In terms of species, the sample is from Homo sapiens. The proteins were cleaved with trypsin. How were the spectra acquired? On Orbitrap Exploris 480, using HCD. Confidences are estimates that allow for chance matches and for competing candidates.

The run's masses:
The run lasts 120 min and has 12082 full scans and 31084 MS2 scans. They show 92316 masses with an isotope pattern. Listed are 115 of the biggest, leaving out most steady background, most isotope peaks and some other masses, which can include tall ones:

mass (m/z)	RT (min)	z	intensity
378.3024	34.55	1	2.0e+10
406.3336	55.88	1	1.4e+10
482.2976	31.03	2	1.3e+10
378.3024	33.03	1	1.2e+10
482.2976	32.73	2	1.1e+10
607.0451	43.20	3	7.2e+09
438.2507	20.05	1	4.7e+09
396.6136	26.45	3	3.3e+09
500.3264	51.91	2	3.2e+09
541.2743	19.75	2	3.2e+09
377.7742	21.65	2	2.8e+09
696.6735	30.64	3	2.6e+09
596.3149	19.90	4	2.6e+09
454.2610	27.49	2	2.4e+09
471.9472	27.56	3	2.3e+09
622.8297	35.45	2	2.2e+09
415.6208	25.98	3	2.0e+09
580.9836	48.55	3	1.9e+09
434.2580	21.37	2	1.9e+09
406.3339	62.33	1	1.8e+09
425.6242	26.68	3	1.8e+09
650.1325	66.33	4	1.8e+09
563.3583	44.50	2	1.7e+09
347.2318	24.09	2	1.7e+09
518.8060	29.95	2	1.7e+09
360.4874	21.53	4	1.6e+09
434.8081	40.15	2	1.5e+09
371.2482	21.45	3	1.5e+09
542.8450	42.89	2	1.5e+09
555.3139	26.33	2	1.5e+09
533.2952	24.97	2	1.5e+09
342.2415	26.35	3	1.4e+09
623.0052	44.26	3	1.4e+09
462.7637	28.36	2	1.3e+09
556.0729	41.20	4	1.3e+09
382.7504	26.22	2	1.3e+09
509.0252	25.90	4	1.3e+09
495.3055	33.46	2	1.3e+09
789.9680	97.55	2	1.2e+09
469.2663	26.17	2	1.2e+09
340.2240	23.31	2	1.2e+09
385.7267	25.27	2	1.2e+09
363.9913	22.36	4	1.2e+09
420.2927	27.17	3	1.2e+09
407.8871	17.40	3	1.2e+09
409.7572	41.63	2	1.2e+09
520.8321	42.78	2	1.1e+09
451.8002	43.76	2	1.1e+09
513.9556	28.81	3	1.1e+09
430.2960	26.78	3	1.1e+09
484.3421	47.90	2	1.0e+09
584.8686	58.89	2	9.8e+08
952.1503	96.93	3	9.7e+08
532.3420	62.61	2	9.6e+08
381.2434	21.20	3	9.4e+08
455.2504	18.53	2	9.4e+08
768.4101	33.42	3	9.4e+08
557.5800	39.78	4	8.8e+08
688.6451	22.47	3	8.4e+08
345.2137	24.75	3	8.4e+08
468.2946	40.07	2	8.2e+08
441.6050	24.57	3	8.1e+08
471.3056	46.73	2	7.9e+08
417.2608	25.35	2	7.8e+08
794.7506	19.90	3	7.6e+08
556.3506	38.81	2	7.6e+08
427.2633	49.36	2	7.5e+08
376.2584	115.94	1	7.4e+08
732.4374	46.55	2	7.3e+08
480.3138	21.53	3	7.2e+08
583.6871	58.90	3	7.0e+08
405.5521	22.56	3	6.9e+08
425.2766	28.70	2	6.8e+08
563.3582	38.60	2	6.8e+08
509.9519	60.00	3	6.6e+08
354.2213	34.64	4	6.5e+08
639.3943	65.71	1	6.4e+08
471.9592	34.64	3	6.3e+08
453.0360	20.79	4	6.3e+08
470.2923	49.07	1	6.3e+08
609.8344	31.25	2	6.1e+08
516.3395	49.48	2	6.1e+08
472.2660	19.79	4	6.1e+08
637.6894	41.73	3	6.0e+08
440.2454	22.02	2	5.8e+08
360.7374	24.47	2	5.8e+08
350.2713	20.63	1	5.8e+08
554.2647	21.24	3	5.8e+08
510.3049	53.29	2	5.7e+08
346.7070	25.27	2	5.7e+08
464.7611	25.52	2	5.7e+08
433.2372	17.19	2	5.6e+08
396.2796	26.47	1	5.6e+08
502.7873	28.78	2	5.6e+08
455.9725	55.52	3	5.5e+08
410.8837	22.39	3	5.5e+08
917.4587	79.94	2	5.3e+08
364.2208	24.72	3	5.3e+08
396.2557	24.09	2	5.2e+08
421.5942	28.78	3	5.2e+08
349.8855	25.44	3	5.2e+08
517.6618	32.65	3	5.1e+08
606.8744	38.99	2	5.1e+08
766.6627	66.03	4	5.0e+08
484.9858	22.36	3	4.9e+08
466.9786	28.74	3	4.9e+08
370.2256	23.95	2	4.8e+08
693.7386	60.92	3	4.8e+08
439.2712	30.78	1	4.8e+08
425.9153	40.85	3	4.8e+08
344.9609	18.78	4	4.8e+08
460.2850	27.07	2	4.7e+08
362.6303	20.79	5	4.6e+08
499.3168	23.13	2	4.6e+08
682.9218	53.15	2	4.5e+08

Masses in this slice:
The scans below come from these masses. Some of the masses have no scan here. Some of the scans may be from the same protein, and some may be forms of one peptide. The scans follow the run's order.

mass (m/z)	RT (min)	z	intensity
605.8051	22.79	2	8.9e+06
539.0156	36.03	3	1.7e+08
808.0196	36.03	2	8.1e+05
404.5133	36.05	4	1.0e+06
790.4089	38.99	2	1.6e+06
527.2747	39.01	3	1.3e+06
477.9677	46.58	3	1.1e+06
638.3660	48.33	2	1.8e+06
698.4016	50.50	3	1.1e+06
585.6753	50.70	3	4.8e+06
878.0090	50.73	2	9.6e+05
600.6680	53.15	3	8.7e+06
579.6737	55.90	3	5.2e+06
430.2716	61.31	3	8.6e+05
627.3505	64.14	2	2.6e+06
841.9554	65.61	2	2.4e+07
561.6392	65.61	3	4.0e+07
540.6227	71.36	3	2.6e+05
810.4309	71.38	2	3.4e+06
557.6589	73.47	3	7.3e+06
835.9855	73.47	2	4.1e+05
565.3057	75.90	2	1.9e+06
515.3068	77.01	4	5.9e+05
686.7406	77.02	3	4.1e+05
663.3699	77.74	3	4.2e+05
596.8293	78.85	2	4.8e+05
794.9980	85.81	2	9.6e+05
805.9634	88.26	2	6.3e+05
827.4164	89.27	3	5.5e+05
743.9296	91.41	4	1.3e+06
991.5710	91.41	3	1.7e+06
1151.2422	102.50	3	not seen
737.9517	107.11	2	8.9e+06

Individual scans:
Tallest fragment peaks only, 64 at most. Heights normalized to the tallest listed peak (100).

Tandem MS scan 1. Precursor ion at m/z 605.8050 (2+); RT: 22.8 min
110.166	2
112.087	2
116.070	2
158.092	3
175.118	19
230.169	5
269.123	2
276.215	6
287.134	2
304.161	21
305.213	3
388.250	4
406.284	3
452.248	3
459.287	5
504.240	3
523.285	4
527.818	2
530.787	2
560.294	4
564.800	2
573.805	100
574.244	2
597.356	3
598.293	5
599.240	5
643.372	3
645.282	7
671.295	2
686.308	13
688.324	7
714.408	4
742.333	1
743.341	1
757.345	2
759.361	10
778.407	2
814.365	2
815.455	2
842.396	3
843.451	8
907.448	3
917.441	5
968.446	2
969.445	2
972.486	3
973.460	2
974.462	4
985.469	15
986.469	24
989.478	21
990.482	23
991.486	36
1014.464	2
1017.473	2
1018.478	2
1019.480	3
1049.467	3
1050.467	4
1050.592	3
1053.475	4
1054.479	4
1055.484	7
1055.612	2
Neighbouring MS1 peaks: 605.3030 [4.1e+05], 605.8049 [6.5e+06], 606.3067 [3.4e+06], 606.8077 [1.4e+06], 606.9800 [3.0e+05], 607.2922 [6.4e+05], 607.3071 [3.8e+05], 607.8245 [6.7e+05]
Top candidate: (+304.21)-M(+15.99)APSAEER [firm]
Source protein: Acyl-coenzyme A thioesterase 9, mitochondrial (ACOT9, Q9Y305)
Fragment annotation: 112.09 (imm R-17), 158.09 (y1-17), 175.12 (y1), 287.13 (y2-17), 304.16 (y2), 305.21 (intact tag), 452.25 (b1), 459.29 (b2-64), 504.24 (y4), 523.29 (b2), 573.81 (precursor-64(2+)), 574.24 (y5-17), 643.37 (b4-64), 671.30 (y6-17), 688.32 (y6), 714.41 (b5-64), 742.33 (y7-17), 759.36 (y7), 778.41 (b5), 843.45 (b6-64), 907.45 (b6), 972.49 (b7-64), 1018.48 (b7-18), 1019.48 (b7-18 iso1)

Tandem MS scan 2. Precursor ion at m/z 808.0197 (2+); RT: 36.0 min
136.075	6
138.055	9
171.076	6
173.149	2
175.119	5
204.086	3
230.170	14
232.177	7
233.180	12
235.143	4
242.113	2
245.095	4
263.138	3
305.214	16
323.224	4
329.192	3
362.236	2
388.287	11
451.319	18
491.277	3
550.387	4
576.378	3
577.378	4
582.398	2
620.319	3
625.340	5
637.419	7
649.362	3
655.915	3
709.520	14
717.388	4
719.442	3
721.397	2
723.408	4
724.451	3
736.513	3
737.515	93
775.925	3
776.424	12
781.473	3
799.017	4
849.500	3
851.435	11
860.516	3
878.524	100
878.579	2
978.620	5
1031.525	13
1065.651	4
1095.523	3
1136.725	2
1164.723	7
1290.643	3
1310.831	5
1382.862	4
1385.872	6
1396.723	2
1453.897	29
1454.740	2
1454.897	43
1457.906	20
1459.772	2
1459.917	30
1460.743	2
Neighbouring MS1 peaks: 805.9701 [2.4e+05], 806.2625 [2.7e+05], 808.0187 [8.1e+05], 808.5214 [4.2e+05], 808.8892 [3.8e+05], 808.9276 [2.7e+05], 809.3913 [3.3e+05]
Top candidate: (+304.21)-K(+304.21)PGSSVK(+304.21) [firm]
Source protein: Immunoglobulin heavy variable 1-69D (IGHV1-69D, A0A0B4J2H0) (or a close relative)
Fragment annotation: 242.11 (int(PGS)), 305.21 (intact tag), 451.32 (y1), 550.39 (y2), 637.42 (y3), 709.52 (a1), 724.45 (y4), 737.52 (b1), 781.47 (y5), 799.02 (precursor-18(2+)), 860.52 (y6-18), 878.52 (y6), 978.62 (b4), 1065.65 (b5), 1136.73 (a6), 1164.72 (b6)

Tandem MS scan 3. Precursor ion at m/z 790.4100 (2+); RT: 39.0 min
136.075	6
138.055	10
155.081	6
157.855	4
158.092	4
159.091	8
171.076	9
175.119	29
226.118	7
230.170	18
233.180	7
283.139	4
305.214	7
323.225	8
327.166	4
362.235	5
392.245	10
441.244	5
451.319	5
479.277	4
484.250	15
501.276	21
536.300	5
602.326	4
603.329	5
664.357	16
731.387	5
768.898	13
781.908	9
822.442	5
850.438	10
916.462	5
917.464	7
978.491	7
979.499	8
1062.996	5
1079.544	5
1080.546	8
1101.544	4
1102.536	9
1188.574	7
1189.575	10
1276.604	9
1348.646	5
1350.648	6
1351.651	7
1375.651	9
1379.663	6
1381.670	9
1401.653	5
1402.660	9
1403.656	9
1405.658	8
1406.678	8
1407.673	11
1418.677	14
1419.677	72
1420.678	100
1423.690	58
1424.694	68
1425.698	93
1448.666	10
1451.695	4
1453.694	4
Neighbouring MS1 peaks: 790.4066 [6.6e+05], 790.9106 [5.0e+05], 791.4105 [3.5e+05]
Top candidate: (+304.21)-SSGQWQTPGATR [firm]
Source protein: Complement C2 (C2, P06681)
Fragment annotation: 158.09 (y1-17), 159.09 (imm W), 175.12 (y1), 305.21 (intact tag), 392.25 (b1), 479.28 (b2), 484.25 (y5-17), 501.28 (y5), 536.30 (b3), 602.33 (y6), 664.36 (b4), 822.44 (a5), 850.44 (b5), 916.46 (y8), 978.49 (b6), 979.50 (b6 iso1), 1079.54 (b7), 1101.54 (y10), 1188.57 (y11), 1189.58 (y11 iso1)

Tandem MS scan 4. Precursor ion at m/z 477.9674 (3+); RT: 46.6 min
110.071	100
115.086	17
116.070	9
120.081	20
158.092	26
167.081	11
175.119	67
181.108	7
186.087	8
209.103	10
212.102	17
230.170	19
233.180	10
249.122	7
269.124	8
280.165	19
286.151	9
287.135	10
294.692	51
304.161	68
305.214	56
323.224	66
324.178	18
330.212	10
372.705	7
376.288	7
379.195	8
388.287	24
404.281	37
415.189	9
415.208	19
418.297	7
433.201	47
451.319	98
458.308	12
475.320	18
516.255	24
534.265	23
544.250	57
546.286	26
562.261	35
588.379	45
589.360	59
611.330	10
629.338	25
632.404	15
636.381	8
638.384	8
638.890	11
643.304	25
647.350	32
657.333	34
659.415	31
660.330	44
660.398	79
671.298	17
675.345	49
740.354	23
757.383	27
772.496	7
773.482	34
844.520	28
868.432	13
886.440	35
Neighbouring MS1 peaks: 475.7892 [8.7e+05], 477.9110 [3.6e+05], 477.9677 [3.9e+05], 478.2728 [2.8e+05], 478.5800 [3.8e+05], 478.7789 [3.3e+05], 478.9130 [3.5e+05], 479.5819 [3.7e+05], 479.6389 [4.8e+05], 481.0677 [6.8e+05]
Top candidate: (+304.21)-VANALAHK(+304.21) [firm]
Source protein: Hemoglobin subunit beta (HBB, P68871) (or a close relative)
Fragment annotation: 110.07 (imm H), 294.69 (y2(2+)), 305.21 (intact tag), 330.21 (y3(2+)), 376.29 (a1), 404.28 (b1), 451.32 (y1), 475.32 (b2), 588.38 (y2), 589.36 (b3), 632.40 (a4), 659.42 (y3), 660.40 (b4), 772.50 (y4), 773.48 (b5), 844.52 (b6)

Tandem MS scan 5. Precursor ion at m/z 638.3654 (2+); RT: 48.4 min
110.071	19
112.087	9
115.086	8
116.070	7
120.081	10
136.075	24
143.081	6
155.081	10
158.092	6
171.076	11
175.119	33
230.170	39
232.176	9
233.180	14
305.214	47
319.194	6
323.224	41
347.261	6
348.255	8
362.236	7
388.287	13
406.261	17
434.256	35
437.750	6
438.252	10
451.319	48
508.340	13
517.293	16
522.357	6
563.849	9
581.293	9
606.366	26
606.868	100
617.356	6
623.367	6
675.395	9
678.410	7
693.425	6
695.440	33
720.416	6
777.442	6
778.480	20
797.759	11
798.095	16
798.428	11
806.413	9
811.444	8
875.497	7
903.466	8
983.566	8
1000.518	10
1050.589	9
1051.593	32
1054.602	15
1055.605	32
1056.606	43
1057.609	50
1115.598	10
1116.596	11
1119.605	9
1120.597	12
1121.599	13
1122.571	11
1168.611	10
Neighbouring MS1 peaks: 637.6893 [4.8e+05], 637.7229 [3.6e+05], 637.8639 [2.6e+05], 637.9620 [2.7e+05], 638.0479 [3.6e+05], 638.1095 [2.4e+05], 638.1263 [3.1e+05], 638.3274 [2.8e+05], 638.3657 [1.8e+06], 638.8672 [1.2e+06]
Top candidate: unassigned

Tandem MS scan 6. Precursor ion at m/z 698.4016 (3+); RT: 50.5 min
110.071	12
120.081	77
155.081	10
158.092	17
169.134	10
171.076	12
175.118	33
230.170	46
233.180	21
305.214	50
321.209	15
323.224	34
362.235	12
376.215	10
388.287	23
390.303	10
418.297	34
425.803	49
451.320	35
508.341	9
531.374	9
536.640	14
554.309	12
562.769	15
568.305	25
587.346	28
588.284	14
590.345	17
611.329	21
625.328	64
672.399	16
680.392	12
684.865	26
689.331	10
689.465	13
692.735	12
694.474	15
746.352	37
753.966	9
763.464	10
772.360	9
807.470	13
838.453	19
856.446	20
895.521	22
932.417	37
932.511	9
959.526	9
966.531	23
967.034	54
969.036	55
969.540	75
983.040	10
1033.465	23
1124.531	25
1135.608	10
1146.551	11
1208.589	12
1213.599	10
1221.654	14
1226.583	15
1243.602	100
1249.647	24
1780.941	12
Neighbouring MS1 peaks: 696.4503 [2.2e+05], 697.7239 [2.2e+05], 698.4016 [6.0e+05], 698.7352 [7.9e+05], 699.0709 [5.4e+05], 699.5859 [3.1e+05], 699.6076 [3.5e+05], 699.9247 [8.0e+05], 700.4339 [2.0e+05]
Top candidate: (+304.21)-LK(+304.21)PLTGEGTAGGGGGGR [firm]
Source protein: Growth/differentiation factor 11 (GDF11, O95390)
Fragment annotation: 158.09 (y1-17), 175.12 (y1), 305.21 (intact tag), 390.30 (a1), 418.30 (b1), 425.80 (b2(2+)), 588.28 (y8), 689.33 (y9), 746.35 (y10), 838.45 (y16(2+)), 932.42 (y12), 1033.47 (y13), 1146.55 (y14), 1226.58 (y15-17), 1243.60 (y15)

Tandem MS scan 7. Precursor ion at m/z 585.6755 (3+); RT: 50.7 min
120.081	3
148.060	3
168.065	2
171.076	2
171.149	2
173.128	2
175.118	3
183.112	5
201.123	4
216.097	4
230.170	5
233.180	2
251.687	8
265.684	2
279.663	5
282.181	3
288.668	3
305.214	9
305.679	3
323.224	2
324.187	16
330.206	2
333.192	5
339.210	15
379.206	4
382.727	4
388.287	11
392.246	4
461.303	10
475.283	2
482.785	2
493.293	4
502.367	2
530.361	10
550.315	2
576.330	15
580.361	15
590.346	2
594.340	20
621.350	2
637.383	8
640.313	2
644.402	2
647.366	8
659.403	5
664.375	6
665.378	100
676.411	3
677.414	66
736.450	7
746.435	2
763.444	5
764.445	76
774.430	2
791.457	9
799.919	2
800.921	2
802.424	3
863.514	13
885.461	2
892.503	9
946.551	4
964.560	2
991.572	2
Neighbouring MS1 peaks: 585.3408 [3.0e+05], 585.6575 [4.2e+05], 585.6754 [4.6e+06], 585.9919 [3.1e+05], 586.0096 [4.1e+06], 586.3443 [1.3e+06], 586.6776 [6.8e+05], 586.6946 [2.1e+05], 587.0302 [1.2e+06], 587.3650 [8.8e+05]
Top candidate: (+304.21)-STTAVVTNPK(+304.21)E [firm]
Source protein: Transthyretin (TTR, P02766)
Fragment annotation: 148.06 (y1), 173.13 (int(VT-28)), 183.11 (int(VT-18)), 201.12 (int(VT)), 216.10 (int(TN)), 305.21 (intact tag), 330.21 (y3-18(2+)), 339.21 (y3(2+)), 392.25 (b1), 475.28 (b2-18), 493.29 (b2), 502.37 (int(PK(+304.21)-28)), 530.36 (int(PK(+304.21))), 576.33 (b3-18), 580.36 (y2), 594.34 (b3), 637.38 (a4), 644.40 (int(NPK(+304.21))), 647.37 (b4-18), 659.40 (y3-18), 665.38 (b4), 677.41 (y3), 736.45 (a5), 746.44 (b5-18), 764.45 (b5), 774.43 (y4-17), 791.46 (y4), 863.51 (b6), 892.50 (y5), 946.55 (b7-18), 964.56 (b7), 991.57 (y6)

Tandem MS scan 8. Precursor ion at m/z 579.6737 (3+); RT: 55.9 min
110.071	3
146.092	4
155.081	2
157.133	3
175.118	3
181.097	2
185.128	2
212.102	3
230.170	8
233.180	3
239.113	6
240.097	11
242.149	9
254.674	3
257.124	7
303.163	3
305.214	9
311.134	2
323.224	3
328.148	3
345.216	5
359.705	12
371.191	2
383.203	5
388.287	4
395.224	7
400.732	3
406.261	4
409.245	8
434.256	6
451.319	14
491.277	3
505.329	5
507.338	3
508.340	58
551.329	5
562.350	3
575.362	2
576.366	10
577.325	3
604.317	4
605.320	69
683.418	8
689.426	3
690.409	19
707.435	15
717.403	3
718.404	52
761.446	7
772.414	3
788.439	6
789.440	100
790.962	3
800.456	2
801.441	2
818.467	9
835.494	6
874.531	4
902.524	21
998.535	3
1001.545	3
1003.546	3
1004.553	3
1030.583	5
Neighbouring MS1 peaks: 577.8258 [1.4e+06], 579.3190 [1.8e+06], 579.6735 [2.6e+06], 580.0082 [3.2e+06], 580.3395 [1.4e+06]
Top candidate: (+304.21)-EGNLAIQQAGK(+304.21) [firm]
Source protein: Procollagen C-endopeptidase enhancer 2 (PCOLCE2, Q9UKZ9)
Fragment annotation: 157.13 (int(LA-28)), 185.13 (int(LA)), 242.15 (int(IQ)), 254.67 (y2(2+)), 257.12 (int(QQ)), 305.21 (intact tag), 406.26 (a1), 434.26 (b1), 451.32 (y1), 491.28 (b2), 508.34 (y2), 562.35 (y3-17), 577.33 (a3), 605.32 (b3), 689.43 (y4-18), 690.41 (y4-17), 707.44 (y4), 718.40 (b4), 761.45 (a5), 772.41 (b5-17), 789.44 (b5), 818.47 (y5-17), 835.49 (y5), 874.53 (a6), 902.52 (b6), 1030.58 (b7)

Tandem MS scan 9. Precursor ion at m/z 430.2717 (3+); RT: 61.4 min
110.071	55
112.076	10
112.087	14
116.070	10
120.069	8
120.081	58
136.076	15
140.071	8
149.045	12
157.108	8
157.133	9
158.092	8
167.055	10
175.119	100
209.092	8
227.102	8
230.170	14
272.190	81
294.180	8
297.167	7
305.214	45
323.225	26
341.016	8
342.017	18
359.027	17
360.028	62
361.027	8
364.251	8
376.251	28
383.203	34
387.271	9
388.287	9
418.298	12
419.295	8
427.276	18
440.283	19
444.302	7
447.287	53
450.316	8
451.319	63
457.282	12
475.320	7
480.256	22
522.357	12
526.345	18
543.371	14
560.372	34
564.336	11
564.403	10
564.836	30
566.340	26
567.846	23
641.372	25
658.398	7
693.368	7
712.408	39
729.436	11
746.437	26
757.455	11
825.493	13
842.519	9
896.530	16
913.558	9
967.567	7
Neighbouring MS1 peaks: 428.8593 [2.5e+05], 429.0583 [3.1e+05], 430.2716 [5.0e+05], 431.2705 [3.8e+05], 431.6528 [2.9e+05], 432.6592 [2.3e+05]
Top candidate: (+304.21)-AALADVLRR [firm]
Source protein: Echinoderm microtubule-associated protein-like 4 (EML4, Q9HC35)
Fragment annotation: 112.09 (imm R-17), 157.11 (y1-18), 158.09 (y1-17), 175.12 (y1), 272.19 (y4(2+)), 305.21 (intact tag), 376.25 (b1), 419.30 (a2), 427.28 (y3-17), 444.30 (y3), 447.29 (b2), 457.28 (y8(2+)), 526.35 (y4-17), 543.37 (y4), 560.37 (b3), 641.37 (y5-17), 658.40 (y5), 712.41 (y6-17), 729.44 (y6), 746.44 (b5), 825.49 (y7-17), 842.52 (y7), 896.53 (y8-17), 913.56 (y8)

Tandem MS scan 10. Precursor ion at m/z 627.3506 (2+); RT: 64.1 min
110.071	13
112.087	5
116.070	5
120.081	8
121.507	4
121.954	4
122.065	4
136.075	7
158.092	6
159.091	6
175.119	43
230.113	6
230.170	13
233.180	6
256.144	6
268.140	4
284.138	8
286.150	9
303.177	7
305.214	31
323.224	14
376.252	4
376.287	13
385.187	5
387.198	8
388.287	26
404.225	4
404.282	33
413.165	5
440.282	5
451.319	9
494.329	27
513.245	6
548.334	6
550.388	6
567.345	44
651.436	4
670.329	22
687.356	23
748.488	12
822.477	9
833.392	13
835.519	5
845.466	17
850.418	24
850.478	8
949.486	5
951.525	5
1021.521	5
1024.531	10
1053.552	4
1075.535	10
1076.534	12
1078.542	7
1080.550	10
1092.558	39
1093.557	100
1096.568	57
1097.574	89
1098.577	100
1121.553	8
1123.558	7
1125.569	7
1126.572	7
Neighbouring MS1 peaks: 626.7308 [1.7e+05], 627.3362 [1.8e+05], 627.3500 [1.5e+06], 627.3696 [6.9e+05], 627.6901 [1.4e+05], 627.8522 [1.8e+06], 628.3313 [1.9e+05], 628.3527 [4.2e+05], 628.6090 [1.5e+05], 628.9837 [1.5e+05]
Top candidate: (+304.21)-VYPWTQR [firm]
Source protein: Hemoglobin subunit beta (HBB, P68871) (or a close relative)
Fragment annotation: 112.09 (imm R-17), 136.08 (imm Y), 158.09 (y1-17), 159.09 (imm W), 175.12 (y1), 286.15 (y2-17), 303.18 (y2), 305.21 (intact tag), 376.29 (a1), 385.19 (int(PWT)), 387.20 (y3-17), 404.23 (y3), 404.28 (b1), 513.25 (int(PWTQ)), 567.35 (b2), 670.33 (y5-17), 687.36 (y5), 822.48 (a4), 833.39 (y6-17), 850.42 (y6), 850.48 (b4), 951.53 (b5)

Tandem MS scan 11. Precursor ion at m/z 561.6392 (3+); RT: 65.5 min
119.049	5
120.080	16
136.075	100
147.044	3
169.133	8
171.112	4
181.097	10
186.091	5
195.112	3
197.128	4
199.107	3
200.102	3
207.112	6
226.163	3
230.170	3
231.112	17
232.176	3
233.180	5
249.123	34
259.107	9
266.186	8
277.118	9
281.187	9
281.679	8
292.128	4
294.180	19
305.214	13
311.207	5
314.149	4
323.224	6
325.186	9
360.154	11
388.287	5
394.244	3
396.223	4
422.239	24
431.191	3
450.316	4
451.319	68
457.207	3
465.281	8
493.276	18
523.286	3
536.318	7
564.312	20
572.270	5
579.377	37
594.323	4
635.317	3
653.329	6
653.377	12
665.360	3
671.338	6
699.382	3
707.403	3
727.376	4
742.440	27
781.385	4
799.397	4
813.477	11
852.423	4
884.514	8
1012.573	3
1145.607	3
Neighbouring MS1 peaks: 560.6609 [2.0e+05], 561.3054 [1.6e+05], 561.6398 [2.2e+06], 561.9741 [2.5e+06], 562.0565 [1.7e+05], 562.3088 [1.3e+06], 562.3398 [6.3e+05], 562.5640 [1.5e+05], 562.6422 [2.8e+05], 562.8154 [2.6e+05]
Top candidate: EFTPPVQAAYQK(+304.21) [firm]
Source protein: Hemoglobin subunit beta (HBB, P68871) (or a close relative)
Fragment annotation: 120.08 (imm F), 136.08 (imm Y), 169.13 (int(PV-28)), 171.11 (int(TP-28)), 181.10 (int(TP-18)), 195.11 (int(PP)), 197.13 (int(PV)), 199.11 (int(TP)), 200.10 (int(QA)), 226.16 (y1(2+)), 249.12 (a2), 259.11 (b2-18), 277.12 (b2), 281.68 (y2-17(2+)), 292.13 (int(YQ)), 294.18 (int(PPV)), 305.21 (intact tag), 325.19 (int(PVQ)), 360.15 (b3-18), 396.22 (int(PVQA)), 422.24 (int(PPVQ)), 451.32 (y1), 457.21 (b4-18), 493.28 (int(PPVQA)), 564.31 (int(PPVQAA)), 572.27 (b5), 579.38 (y2), 653.33 (b6-18), 653.38 (y9(2+)), 671.34 (b6), 742.44 (y3), 781.39 (b7-18), 799.40 (b7), 813.48 (y4), 852.42 (b8-18), 884.51 (y5), 1012.57 (y6)

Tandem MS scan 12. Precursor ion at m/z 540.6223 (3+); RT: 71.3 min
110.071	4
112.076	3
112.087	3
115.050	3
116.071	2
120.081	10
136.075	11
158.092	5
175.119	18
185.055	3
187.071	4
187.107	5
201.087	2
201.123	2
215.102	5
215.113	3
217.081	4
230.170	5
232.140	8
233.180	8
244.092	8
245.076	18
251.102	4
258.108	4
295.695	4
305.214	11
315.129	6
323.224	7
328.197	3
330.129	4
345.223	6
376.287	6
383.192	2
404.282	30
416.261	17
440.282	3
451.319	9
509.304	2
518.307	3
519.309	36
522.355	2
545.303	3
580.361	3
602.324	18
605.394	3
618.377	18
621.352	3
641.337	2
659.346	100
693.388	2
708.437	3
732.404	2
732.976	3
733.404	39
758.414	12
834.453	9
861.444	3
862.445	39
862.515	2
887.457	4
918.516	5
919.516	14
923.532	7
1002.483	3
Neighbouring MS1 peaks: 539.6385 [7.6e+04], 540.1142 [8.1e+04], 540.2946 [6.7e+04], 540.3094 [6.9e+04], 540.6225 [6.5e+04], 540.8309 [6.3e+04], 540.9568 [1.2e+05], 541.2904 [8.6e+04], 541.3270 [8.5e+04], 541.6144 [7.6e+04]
Top candidate: (+304.21)-VN(+0.98)VDEVGGEALGR [firm]
Source protein: Hemoglobin subunit beta (HBB, P68871) (or a close relative)
Fragment annotation: 112.09 (imm R-17), 115.05 (int(GG)), 158.09 (y1-17), 175.12 (y1), 187.07 (int(GE)), 187.11 (int(N(+0.98)V-28)), 201.09 (int(EA)), 215.10 (int(N(+0.98)V)), 215.11 (y2-17), 217.08 (int(DE-28)), 232.14 (y2), 244.09 (int(GGE)), 245.08 (int(DE)), 258.11 (int(GEA)), 305.21 (intact tag), 315.13 (int(GGEA)), 328.20 (y3-17), 330.13 (int(N(+0.98)VD)), 345.22 (y3), 376.29 (a1), 404.28 (b1), 416.26 (y4), 519.31 (b2), 545.30 (y5), 602.32 (y6), 618.38 (b3), 641.34 (y7-18), 659.35 (y7), 733.40 (b4), 758.41 (y8), 834.45 (a5), 862.45 (b5), 887.46 (y9), 1002.48 (y10)

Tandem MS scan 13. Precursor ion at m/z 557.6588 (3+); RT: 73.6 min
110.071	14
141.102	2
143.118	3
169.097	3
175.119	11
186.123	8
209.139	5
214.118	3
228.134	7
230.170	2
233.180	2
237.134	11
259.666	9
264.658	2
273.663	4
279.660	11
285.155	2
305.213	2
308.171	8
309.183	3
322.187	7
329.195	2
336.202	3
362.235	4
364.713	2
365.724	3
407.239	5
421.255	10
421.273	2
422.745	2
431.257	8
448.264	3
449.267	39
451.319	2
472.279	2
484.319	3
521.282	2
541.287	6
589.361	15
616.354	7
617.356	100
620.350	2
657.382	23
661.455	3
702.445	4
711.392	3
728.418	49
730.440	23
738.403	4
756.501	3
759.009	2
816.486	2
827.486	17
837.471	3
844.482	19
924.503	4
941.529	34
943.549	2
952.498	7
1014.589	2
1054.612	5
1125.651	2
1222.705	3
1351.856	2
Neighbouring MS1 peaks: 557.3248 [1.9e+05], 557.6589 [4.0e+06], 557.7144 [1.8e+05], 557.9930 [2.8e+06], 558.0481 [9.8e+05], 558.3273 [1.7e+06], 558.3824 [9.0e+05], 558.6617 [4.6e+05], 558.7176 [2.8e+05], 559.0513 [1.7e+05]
Top candidate: (+304.21)-GSPAINVAVHVFR [firm]
Source protein: Transthyretin (TTR, P02766)
Fragment annotation: 110.07 (imm H), 141.10 (int(PA-28)), 169.10 (int(PA)), 175.12 (y1), 186.12 (int(NV-28)), 209.14 (int(VH-28)), 214.12 (int(NV)), 228.13 (int(IN)), 237.13 (int(VH)), 279.66 (y4(2+)), 285.16 (int(NVA)), 305.21 (intact tag), 308.17 (int(AVH)), 322.19 (y2), 329.20 (y5(2+)), 336.20 (int(VHV)), 362.24 (b1), 364.71 (y6(2+)), 407.24 (int(VAVH)), 421.26 (y3), 421.27 (a2), 431.26 (b2-18), 449.27 (b2), 541.29 (y4-17), 589.36 (a4), 617.36 (b4), 657.38 (y5), 702.45 (a5), 711.39 (y6-17), 728.42 (y6), 730.44 (b5), 816.49 (a6), 827.49 (y7), 844.48 (b6), 924.50 (y8-17), 941.53 (y8), 943.55 (b7), 1014.59 (b8), 1054.61 (y9), 1125.65 (y10), 1222.71 (y11)

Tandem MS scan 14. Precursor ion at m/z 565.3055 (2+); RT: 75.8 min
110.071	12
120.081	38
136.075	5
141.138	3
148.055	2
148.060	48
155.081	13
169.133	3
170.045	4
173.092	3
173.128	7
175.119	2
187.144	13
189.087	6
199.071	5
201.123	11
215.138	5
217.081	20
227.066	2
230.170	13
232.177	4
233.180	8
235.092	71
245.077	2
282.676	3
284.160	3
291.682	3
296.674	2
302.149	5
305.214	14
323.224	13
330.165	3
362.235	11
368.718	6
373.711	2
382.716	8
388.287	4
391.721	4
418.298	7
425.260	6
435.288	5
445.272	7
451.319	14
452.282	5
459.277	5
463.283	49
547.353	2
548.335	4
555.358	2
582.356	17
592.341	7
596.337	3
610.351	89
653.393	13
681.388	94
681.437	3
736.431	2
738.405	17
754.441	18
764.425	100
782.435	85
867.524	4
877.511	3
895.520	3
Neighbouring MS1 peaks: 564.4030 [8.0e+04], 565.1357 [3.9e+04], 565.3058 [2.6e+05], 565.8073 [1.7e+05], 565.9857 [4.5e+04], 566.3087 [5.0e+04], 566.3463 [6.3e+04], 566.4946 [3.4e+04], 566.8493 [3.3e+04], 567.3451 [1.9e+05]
Top candidate: (+304.21)-GTFATLSE [firm]
Source protein: Hemoglobin subunit beta (HBB, P68871) (or a close relative)
Fragment annotation: 120.08 (imm F), 148.06 (y1), 155.08 (int(AT-18)), 173.09 (int(AT)), 173.13 (int(LS-28)), 187.14 (int(TL-28)), 201.12 (int(LS)), 215.14 (int(TL)), 217.08 (y2-18), 235.09 (y2), 305.21 (intact tag), 330.17 (y3-18), 362.24 (b1), 435.29 (a2), 445.27 (b2-18), 463.28 (b2), 582.36 (a3), 592.34 (b3-18), 610.35 (b3), 653.39 (a4), 681.39 (b4), 754.44 (a5), 764.43 (b5-18), 782.44 (b5), 867.52 (a6), 877.51 (b6-18), 895.52 (b6)

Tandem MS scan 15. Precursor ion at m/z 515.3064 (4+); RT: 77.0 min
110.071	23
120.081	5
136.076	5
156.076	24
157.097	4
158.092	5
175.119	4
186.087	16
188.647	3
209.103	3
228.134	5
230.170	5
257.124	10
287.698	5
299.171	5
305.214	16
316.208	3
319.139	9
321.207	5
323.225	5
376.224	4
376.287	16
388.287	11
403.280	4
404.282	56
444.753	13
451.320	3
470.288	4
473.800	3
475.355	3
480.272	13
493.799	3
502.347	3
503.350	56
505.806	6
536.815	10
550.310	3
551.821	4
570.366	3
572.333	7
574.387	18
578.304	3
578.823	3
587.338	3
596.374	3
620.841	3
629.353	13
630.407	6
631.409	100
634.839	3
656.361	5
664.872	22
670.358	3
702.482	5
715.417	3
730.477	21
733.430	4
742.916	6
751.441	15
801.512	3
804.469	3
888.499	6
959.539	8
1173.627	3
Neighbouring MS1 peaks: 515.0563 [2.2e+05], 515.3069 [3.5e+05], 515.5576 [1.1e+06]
Top candidate: (+304.21)-VVAGVANALAHK(+304.21)YH [firm]
Source protein: Hemoglobin subunit beta (HBB, P68871) (or a close relative)
Fragment annotation: 110.07 (imm H), 136.08 (imm Y), 156.08 (y1), 157.10 (int(GV)), 158.09 (int(AN-28)), 186.09 (int(AN)), 209.10 (int(AH)), 228.13 (int(VAG)), 257.12 (int(ANA)), 299.17 (int(NAL)), 305.21 (intact tag), 319.14 (y2), 376.22 (y3(2+)), 376.29 (a1), 404.28 (b1), 444.75 (y4(2+)), 475.36 (a2), 480.27 (y5(2+)), 503.35 (b2), 536.82 (y6(2+)), 570.37 (int(HK(+304.21))), 572.33 (y7(2+)), 574.39 (b3), 596.37 (int(K(+304.21)Y)), 620.84 (y8-17(2+)), 629.35 (y8(2+)), 631.41 (b4), 656.36 (y9-17(2+)), 664.87 (y9(2+)), 702.48 (a5), 730.48 (b5), 733.43 (y3-18), 742.92 (y11(2+)), 751.44 (y3), 801.51 (b6), 804.47 (int(AHK(+304.21)Y)), 888.50 (y4), 959.54 (y5)

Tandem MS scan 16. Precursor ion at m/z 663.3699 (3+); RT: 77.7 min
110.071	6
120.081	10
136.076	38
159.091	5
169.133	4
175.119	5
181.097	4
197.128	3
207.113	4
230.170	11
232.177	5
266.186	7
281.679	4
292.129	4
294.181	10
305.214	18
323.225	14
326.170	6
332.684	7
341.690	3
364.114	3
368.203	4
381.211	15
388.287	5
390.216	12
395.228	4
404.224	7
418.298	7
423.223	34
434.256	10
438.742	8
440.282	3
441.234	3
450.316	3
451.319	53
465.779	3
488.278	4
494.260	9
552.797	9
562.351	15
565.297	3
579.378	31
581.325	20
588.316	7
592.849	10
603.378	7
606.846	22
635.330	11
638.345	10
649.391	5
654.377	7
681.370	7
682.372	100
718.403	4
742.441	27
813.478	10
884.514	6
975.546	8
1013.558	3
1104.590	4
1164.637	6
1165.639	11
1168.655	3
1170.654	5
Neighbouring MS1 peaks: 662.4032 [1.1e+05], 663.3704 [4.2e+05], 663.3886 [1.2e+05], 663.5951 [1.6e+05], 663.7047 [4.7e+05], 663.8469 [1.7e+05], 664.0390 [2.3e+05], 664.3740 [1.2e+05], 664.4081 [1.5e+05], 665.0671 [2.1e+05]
Against scan 11, the neutral mass is about 305.19 Da heavier. The peaks in common include scan 11's y1, y2, y3, y4 and y5. Moved by the same mass: scan 11's b7 to 1104.59.
Top candidate: (+304.21)-EFTPPVQ(+0.98)AAYQK(+304.21) [firm]
Source protein: Hemoglobin subunit beta (HBB, P68871) (or a close relative)
Fragment annotation: 120.08 (imm F), 136.08 (imm Y), 169.13 (int(PV-28)), 197.13 (int(PV)), 281.68 (y2-17(2+)), 292.13 (int(YQ)), 294.18 (int(PPV)), 305.21 (intact tag), 326.17 (int(PVQ(+0.98))), 395.23 (int(TPPV)), 423.22 (int(PPVQ(+0.98))), 434.26 (b1), 451.32 (y1), 494.26 (int(PPVQ(+0.98)A)), 562.35 (y2-17), 565.30 (int(PPVQ(+0.98)AA)), 579.38 (y2), 581.33 (b2), 654.38 (a3), 682.37 (b3), 742.44 (y3), 813.48 (y4), 884.51 (y5), 975.55 (b6), 1013.56 (y6), 1104.59 (b7)

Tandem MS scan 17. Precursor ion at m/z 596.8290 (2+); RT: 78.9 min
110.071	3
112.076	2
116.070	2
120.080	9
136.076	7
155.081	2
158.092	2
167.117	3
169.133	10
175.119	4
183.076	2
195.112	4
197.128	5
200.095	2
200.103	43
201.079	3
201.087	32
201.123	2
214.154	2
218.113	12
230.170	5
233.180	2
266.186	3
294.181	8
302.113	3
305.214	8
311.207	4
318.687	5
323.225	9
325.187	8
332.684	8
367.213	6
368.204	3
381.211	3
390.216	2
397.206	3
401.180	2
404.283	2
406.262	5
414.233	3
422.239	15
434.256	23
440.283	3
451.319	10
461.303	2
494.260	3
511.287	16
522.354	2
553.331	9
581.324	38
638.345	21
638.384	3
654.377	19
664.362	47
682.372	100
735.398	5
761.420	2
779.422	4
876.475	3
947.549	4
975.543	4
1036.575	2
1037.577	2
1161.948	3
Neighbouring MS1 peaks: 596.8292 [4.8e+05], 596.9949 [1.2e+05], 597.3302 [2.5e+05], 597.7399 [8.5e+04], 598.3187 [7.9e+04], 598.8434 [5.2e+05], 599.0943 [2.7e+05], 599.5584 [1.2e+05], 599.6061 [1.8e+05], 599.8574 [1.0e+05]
Compared with scan 16, this peptide measures about 795.44 Da lighter. The peaks in common include that scan's b1, b2, b3 and b6. Moved by the same mass: that scan's y6 to 218.11 (y2 here).
Top candidate: (+304.21)-EFTPPVQA [firm]
Source protein: Hemoglobin subunit beta (HBB, P68871) (or a close relative)
Fragment annotation: 120.08 (imm F), 167.12 (int(PP-28)), 169.13 (int(PV-28)), 195.11 (int(PP)), 197.13 (int(PV)), 200.10 (y2-18), 201.09 (y2-17), 218.11 (y2), 294.18 (int(PPV)), 305.21 (intact tag), 325.19 (int(PVQ)), 397.21 (y4-17), 406.26 (a1), 414.23 (y4), 422.24 (int(PPVQ)), 434.26 (b1), 494.26 (y5-17), 511.29 (y5), 553.33 (a2), 581.32 (b2), 654.38 (a3), 664.36 (b3-18), 682.37 (b3), 761.42 (b4-18), 779.42 (b4), 876.48 (b5), 947.55 (a6), 975.54 (b6)

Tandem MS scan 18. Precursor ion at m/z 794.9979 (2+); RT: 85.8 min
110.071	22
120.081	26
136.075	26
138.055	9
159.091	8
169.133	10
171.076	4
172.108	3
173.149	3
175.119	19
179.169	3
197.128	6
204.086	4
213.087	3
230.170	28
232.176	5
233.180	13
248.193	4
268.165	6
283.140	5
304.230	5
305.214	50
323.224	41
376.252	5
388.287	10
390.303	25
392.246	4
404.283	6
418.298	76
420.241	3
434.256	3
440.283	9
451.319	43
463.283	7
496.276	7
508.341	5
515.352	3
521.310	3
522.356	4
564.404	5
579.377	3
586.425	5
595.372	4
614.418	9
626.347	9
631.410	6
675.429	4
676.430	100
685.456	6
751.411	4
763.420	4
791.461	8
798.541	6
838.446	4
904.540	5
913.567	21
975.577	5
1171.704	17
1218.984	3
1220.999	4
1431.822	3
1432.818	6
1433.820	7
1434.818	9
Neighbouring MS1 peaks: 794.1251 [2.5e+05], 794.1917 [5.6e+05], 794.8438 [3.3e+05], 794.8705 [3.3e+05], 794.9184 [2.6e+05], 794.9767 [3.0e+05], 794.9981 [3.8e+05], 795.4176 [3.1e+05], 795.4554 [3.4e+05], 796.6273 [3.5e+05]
Top candidate: (+304.21)-LPVALDPGAK(+304.21) [firm]
Source protein: Dolichyl-diphosphooligosaccharide--protein glycosyltransferase subunit 1 (RPN1, P04843)
Fragment annotation: 169.13 (int(PV-28)), 197.13 (int(PV)), 213.09 (int(DP)), 268.17 (int(PVA)), 305.21 (intact tag), 390.30 (a1), 418.30 (b1), 451.32 (y1), 496.28 (int(PVALD)), 515.35 (b2), 522.36 (y2), 579.38 (y3), 586.43 (a3), 614.42 (b3), 676.43 (y4), 685.46 (b4), 791.46 (y5), 798.54 (b5), 904.54 (y6), 913.57 (b6), 975.58 (y7), 1171.70 (y9)

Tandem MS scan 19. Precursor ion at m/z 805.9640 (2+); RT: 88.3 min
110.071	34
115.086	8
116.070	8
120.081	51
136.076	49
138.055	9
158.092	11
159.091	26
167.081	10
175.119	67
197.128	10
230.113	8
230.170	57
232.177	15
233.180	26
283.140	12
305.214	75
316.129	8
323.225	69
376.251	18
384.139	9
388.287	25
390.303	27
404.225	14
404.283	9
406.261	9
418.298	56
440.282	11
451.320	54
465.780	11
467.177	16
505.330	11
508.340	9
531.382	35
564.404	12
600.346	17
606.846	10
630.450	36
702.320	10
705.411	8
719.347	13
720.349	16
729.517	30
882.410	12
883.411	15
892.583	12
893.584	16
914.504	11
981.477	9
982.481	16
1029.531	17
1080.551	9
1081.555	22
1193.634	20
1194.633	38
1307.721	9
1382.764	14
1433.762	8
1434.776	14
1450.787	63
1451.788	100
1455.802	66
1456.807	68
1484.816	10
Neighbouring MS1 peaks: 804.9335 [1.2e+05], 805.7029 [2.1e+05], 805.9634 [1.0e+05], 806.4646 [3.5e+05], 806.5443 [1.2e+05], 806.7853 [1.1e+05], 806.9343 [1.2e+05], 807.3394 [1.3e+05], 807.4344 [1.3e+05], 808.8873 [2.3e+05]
Top candidate: (+304.21)-LLVVYPW(+31.99)TQR [good]
Source protein: Hemoglobin subunit beta (HBB, P68871) (or a close relative)
Fragment annotation: 136.08 (imm Y), 158.09 (y1-17), 159.09 (imm W), 175.12 (y1), 305.21 (intact tag), 390.30 (a1), 404.23 (y3), 418.30 (b1), 531.38 (b2), 630.45 (b3), 702.32 (y5-17), 719.35 (y5), 729.52 (b4), 882.41 (y6), 892.58 (b5), 981.48 (y7), 1080.55 (y8), 1193.63 (y9)

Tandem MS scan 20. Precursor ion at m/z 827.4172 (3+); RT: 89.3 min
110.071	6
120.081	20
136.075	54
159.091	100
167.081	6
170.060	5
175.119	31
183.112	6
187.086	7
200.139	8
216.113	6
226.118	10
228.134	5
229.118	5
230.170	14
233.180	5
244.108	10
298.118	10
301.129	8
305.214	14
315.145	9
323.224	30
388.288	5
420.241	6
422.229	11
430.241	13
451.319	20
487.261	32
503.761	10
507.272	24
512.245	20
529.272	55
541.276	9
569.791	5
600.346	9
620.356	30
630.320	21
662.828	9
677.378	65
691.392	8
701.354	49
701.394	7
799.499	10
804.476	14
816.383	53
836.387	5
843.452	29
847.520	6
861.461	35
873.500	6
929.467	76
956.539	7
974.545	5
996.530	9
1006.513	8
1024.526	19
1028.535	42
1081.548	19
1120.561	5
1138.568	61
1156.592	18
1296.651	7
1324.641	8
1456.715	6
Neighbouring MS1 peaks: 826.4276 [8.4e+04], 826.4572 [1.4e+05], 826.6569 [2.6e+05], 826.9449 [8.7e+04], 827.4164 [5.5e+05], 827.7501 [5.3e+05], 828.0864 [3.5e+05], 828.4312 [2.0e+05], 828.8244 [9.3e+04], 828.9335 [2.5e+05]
Top candidate: (+304.21)-SDLGPSYGGWQVLDATPQER [firm]
Source protein: Protein-glutamine gamma-glutamyltransferase E (TGM3, Q08188)
Fragment annotation: 136.08 (imm Y), 159.09 (imm W), 175.12 (y1), 200.14 (int(QV-28)), 216.11 (int(GW-28)), 226.12 (int(PQ)), 228.13 (int(QV)), 229.12 (int(DL)), 244.11 (int(GW)), 301.13 (int(GGW)), 305.21 (intact tag), 315.15 (int(WQ)), 507.27 (b2), 512.25 (y4-17), 529.27 (y4), 569.79 (y10-18(2+)), 620.36 (b3), 630.32 (y5), 662.83 (y11-18(2+)), 677.38 (b4), 701.35 (y6), 816.38 (y7), 843.45 (b6-18), 861.46 (b6), 929.47 (y8), 996.53 (a7), 1006.51 (b7-18), 1024.53 (b7), 1028.54 (y9), 1081.55 (b8), 1120.56 (b9-18), 1138.57 (b9), 1156.59 (y10), 1296.65 (a10), 1324.64 (b10), 1456.72 (y13)

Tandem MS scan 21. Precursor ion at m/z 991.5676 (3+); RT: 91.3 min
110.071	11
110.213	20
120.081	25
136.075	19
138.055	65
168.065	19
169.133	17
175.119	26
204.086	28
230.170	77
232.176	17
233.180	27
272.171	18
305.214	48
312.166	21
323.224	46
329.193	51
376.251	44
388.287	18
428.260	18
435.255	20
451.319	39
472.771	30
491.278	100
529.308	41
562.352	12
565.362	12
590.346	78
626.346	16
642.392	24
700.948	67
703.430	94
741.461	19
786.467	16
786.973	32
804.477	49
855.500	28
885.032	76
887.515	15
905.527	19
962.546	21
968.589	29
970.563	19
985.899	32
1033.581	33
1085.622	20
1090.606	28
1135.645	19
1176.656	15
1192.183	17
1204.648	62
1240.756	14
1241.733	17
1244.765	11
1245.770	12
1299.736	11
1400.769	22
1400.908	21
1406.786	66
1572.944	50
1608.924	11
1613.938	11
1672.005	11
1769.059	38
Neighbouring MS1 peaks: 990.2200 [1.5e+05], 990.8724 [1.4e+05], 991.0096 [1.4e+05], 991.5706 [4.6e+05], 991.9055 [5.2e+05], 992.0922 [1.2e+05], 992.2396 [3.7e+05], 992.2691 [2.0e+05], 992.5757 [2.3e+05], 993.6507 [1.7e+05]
Top candidate: (+304.21)-ADVLTTGAGNPVGDK(+304.21)LNVITVGPR [firm]
Source protein: Catalase (CAT, P04040)
Fragment annotation: 175.12 (y1), 272.17 (y2), 305.21 (intact tag), 312.17 (y3-17), 329.19 (y3), 376.25 (b1), 428.26 (y4), 491.28 (b2), 529.31 (y5), 562.35 (a3), 590.35 (b3), 642.39 (y6), 700.95 (y10(2+)), 703.43 (b4), 741.46 (y7), 786.47 (b5-18), 786.97 (y12(2+)), 804.48 (b5), 855.50 (y8), 885.03 (y14(2+)), 887.52 (b6-18), 905.53 (b6), 962.55 (b7), 968.59 (y9), 970.56 (y16(2+)), 985.90 (precursor-17(3+)), 1033.58 (b8), 1090.61 (b9), 1135.65 (y20(2+)), 1176.66 (a10), 1192.18 (y21(2+)), 1204.65 (b10), 1400.77 (b12), 1572.94 (y12), 1672.01 (y13), 1769.06 (y14)

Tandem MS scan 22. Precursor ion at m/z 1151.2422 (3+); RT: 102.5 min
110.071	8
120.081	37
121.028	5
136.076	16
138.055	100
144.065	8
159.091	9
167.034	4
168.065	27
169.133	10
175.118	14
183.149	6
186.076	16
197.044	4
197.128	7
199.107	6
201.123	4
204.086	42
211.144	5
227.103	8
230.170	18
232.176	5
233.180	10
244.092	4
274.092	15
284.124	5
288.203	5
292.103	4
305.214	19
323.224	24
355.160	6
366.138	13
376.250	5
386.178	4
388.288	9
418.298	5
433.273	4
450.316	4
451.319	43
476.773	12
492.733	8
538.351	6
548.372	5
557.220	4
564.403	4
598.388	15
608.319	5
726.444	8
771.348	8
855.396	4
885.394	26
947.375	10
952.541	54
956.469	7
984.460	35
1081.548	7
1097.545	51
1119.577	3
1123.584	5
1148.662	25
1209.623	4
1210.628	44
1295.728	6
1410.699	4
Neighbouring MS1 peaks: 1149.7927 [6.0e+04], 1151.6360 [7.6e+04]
Top candidate: unidentified

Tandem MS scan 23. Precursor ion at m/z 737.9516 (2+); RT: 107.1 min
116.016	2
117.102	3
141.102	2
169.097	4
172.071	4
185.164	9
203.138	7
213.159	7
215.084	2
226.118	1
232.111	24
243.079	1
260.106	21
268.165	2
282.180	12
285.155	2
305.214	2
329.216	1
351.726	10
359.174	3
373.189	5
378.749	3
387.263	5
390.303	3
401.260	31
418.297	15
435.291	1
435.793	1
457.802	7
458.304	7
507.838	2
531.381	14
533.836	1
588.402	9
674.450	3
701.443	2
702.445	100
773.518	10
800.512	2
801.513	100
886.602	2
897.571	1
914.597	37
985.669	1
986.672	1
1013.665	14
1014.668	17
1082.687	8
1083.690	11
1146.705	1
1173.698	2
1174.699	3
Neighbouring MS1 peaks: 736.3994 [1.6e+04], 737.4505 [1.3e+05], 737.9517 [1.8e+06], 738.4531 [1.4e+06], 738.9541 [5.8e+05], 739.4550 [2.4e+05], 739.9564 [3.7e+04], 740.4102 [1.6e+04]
Top candidate: (+304.21)-LLGNVLVC(+57.02)VLA [firm]
Source protein: Hemoglobin subunit beta (HBB, P68871) (or a close relative)
Fragment annotation: 172.07 (int(GN)), 185.16 (int(VL-28)), 203.14 (y2), 213.16 (int(VL)), 232.11 (int(VC(+57.02)-28)), 260.11 (int(VC(+57.02))), 285.16 (int(LGN)), 305.21 (intact tag), 359.17 (int(VC(+57.02)V)), 373.19 (int(LVC(+57.02))), 390.30 (a1), 418.30 (b1), 531.38 (b2), 588.40 (b3), 674.45 (a4), 702.45 (b4), 773.52 (a5), 801.51 (b5), 886.60 (a6), 897.57 (b6-17), 914.60 (b6), 985.67 (a7), 986.67 (a7 iso1), 1013.67 (b7), 1014.67 (b7 iso1), 1173.70 (b8)

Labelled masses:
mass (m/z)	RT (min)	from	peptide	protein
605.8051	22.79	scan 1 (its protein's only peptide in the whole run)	(+304.21)-M(+15.99)APSAEER	ACOT9 (rests on one peptide)
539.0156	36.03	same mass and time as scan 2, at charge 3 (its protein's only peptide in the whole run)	(+304.21)-K(+304.21)PGSSVK(+304.21)	IGHV1-69D (or a close relative) (rests on one peptide)
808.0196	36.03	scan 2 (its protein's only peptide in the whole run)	(+304.21)-K(+304.21)PGSSVK(+304.21)	IGHV1-69D (or a close relative) (rests on one peptide)
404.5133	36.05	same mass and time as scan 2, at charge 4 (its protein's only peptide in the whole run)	(+304.21)-K(+304.21)PGSSVK(+304.21)	IGHV1-69D (or a close relative) (rests on one peptide)
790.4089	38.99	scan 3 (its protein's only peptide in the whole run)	(+304.21)-SSGQWQTPGATR	C2 (rests on one peptide)
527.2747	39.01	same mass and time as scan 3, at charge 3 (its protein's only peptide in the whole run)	(+304.21)-SSGQWQTPGATR	C2 (rests on one peptide)
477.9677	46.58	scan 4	(+304.21)-VANALAHK(+304.21)	HBB (or a close relative)
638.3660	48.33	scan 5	unknown	-
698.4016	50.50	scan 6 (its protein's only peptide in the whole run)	(+304.21)-LK(+304.21)PLTGEGTAGGGGGGR	GDF11 (rests on one peptide)
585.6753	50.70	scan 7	(+304.21)-STTAVVTNPK(+304.21)E	TTR
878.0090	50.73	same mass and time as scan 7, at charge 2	(+304.21)-STTAVVTNPK(+304.21)E	TTR
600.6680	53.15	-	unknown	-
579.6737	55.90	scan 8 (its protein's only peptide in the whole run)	(+304.21)-EGNLAIQQAGK(+304.21)	PCOLCE2 (rests on one peptide)
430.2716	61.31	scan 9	(+304.21)-AALADVLRR	EML4
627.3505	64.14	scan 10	(+304.21)-VYPWTQR	HBB (or a close relative)
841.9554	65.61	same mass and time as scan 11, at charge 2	EFTPPVQAAYQK(+304.21)	HBB (or a close relative)
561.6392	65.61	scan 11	EFTPPVQAAYQK(+304.21)	HBB (or a close relative)
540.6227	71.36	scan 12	(+304.21)-VN(+0.98)VDEVGGEALGR	HBB (or a close relative)
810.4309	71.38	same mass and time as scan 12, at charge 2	(+304.21)-VN(+0.98)VDEVGGEALGR	HBB (or a close relative)
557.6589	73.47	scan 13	(+304.21)-GSPAINVAVHVFR	TTR
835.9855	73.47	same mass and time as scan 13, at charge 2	(+304.21)-GSPAINVAVHVFR	TTR
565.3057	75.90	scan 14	(+304.21)-GTFATLSE	HBB (or a close relative)
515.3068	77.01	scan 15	(+304.21)-VVAGVANALAHK(+304.21)YH	HBB (or a close relative)
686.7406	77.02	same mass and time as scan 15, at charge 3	(+304.21)-VVAGVANALAHK(+304.21)YH	HBB (or a close relative)
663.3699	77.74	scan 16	(+304.21)-EFTPPVQ(+0.98)AAYQK(+304.21)	HBB (or a close relative)
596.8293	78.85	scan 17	(+304.21)-EFTPPVQA	HBB (or a close relative)
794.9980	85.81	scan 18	(+304.21)-LPVALDPGAK(+304.21)	RPN1
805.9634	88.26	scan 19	(+304.21)-LLVVYPW(+31.99)TQR	HBB (or a close relative)
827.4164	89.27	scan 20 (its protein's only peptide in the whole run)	(+304.21)-SDLGPSYGGWQVLDATPQER	TGM3 (rests on one peptide)
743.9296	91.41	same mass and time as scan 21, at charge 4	(+304.21)-ADVLTTGAGNPVGDK(+304.21)LNVITVGPR	CAT
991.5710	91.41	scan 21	(+304.21)-ADVLTTGAGNPVGDK(+304.21)LNVITVGPR	CAT
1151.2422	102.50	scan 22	unknown	-
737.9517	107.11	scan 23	(+304.21)-LLGNVLVC(+57.02)VLA	HBB (or a close relative)

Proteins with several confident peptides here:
- Scans 4, 10, 11, 12, 14, 15, 16, 17, 19 and 23: 9 peptides of Hemoglobin subunit beta (HBB, P68871). These scans cover residues 19-41, 84-91, 106-116 and 122-147 of its 147 residues. 5 of the peptides could also come from a close relative.
- Scans 7 and 13: 2 peptides of Transthyretin (TTR, P02766). These scans cover residues 42-54 and 137-147 of its 147 residues.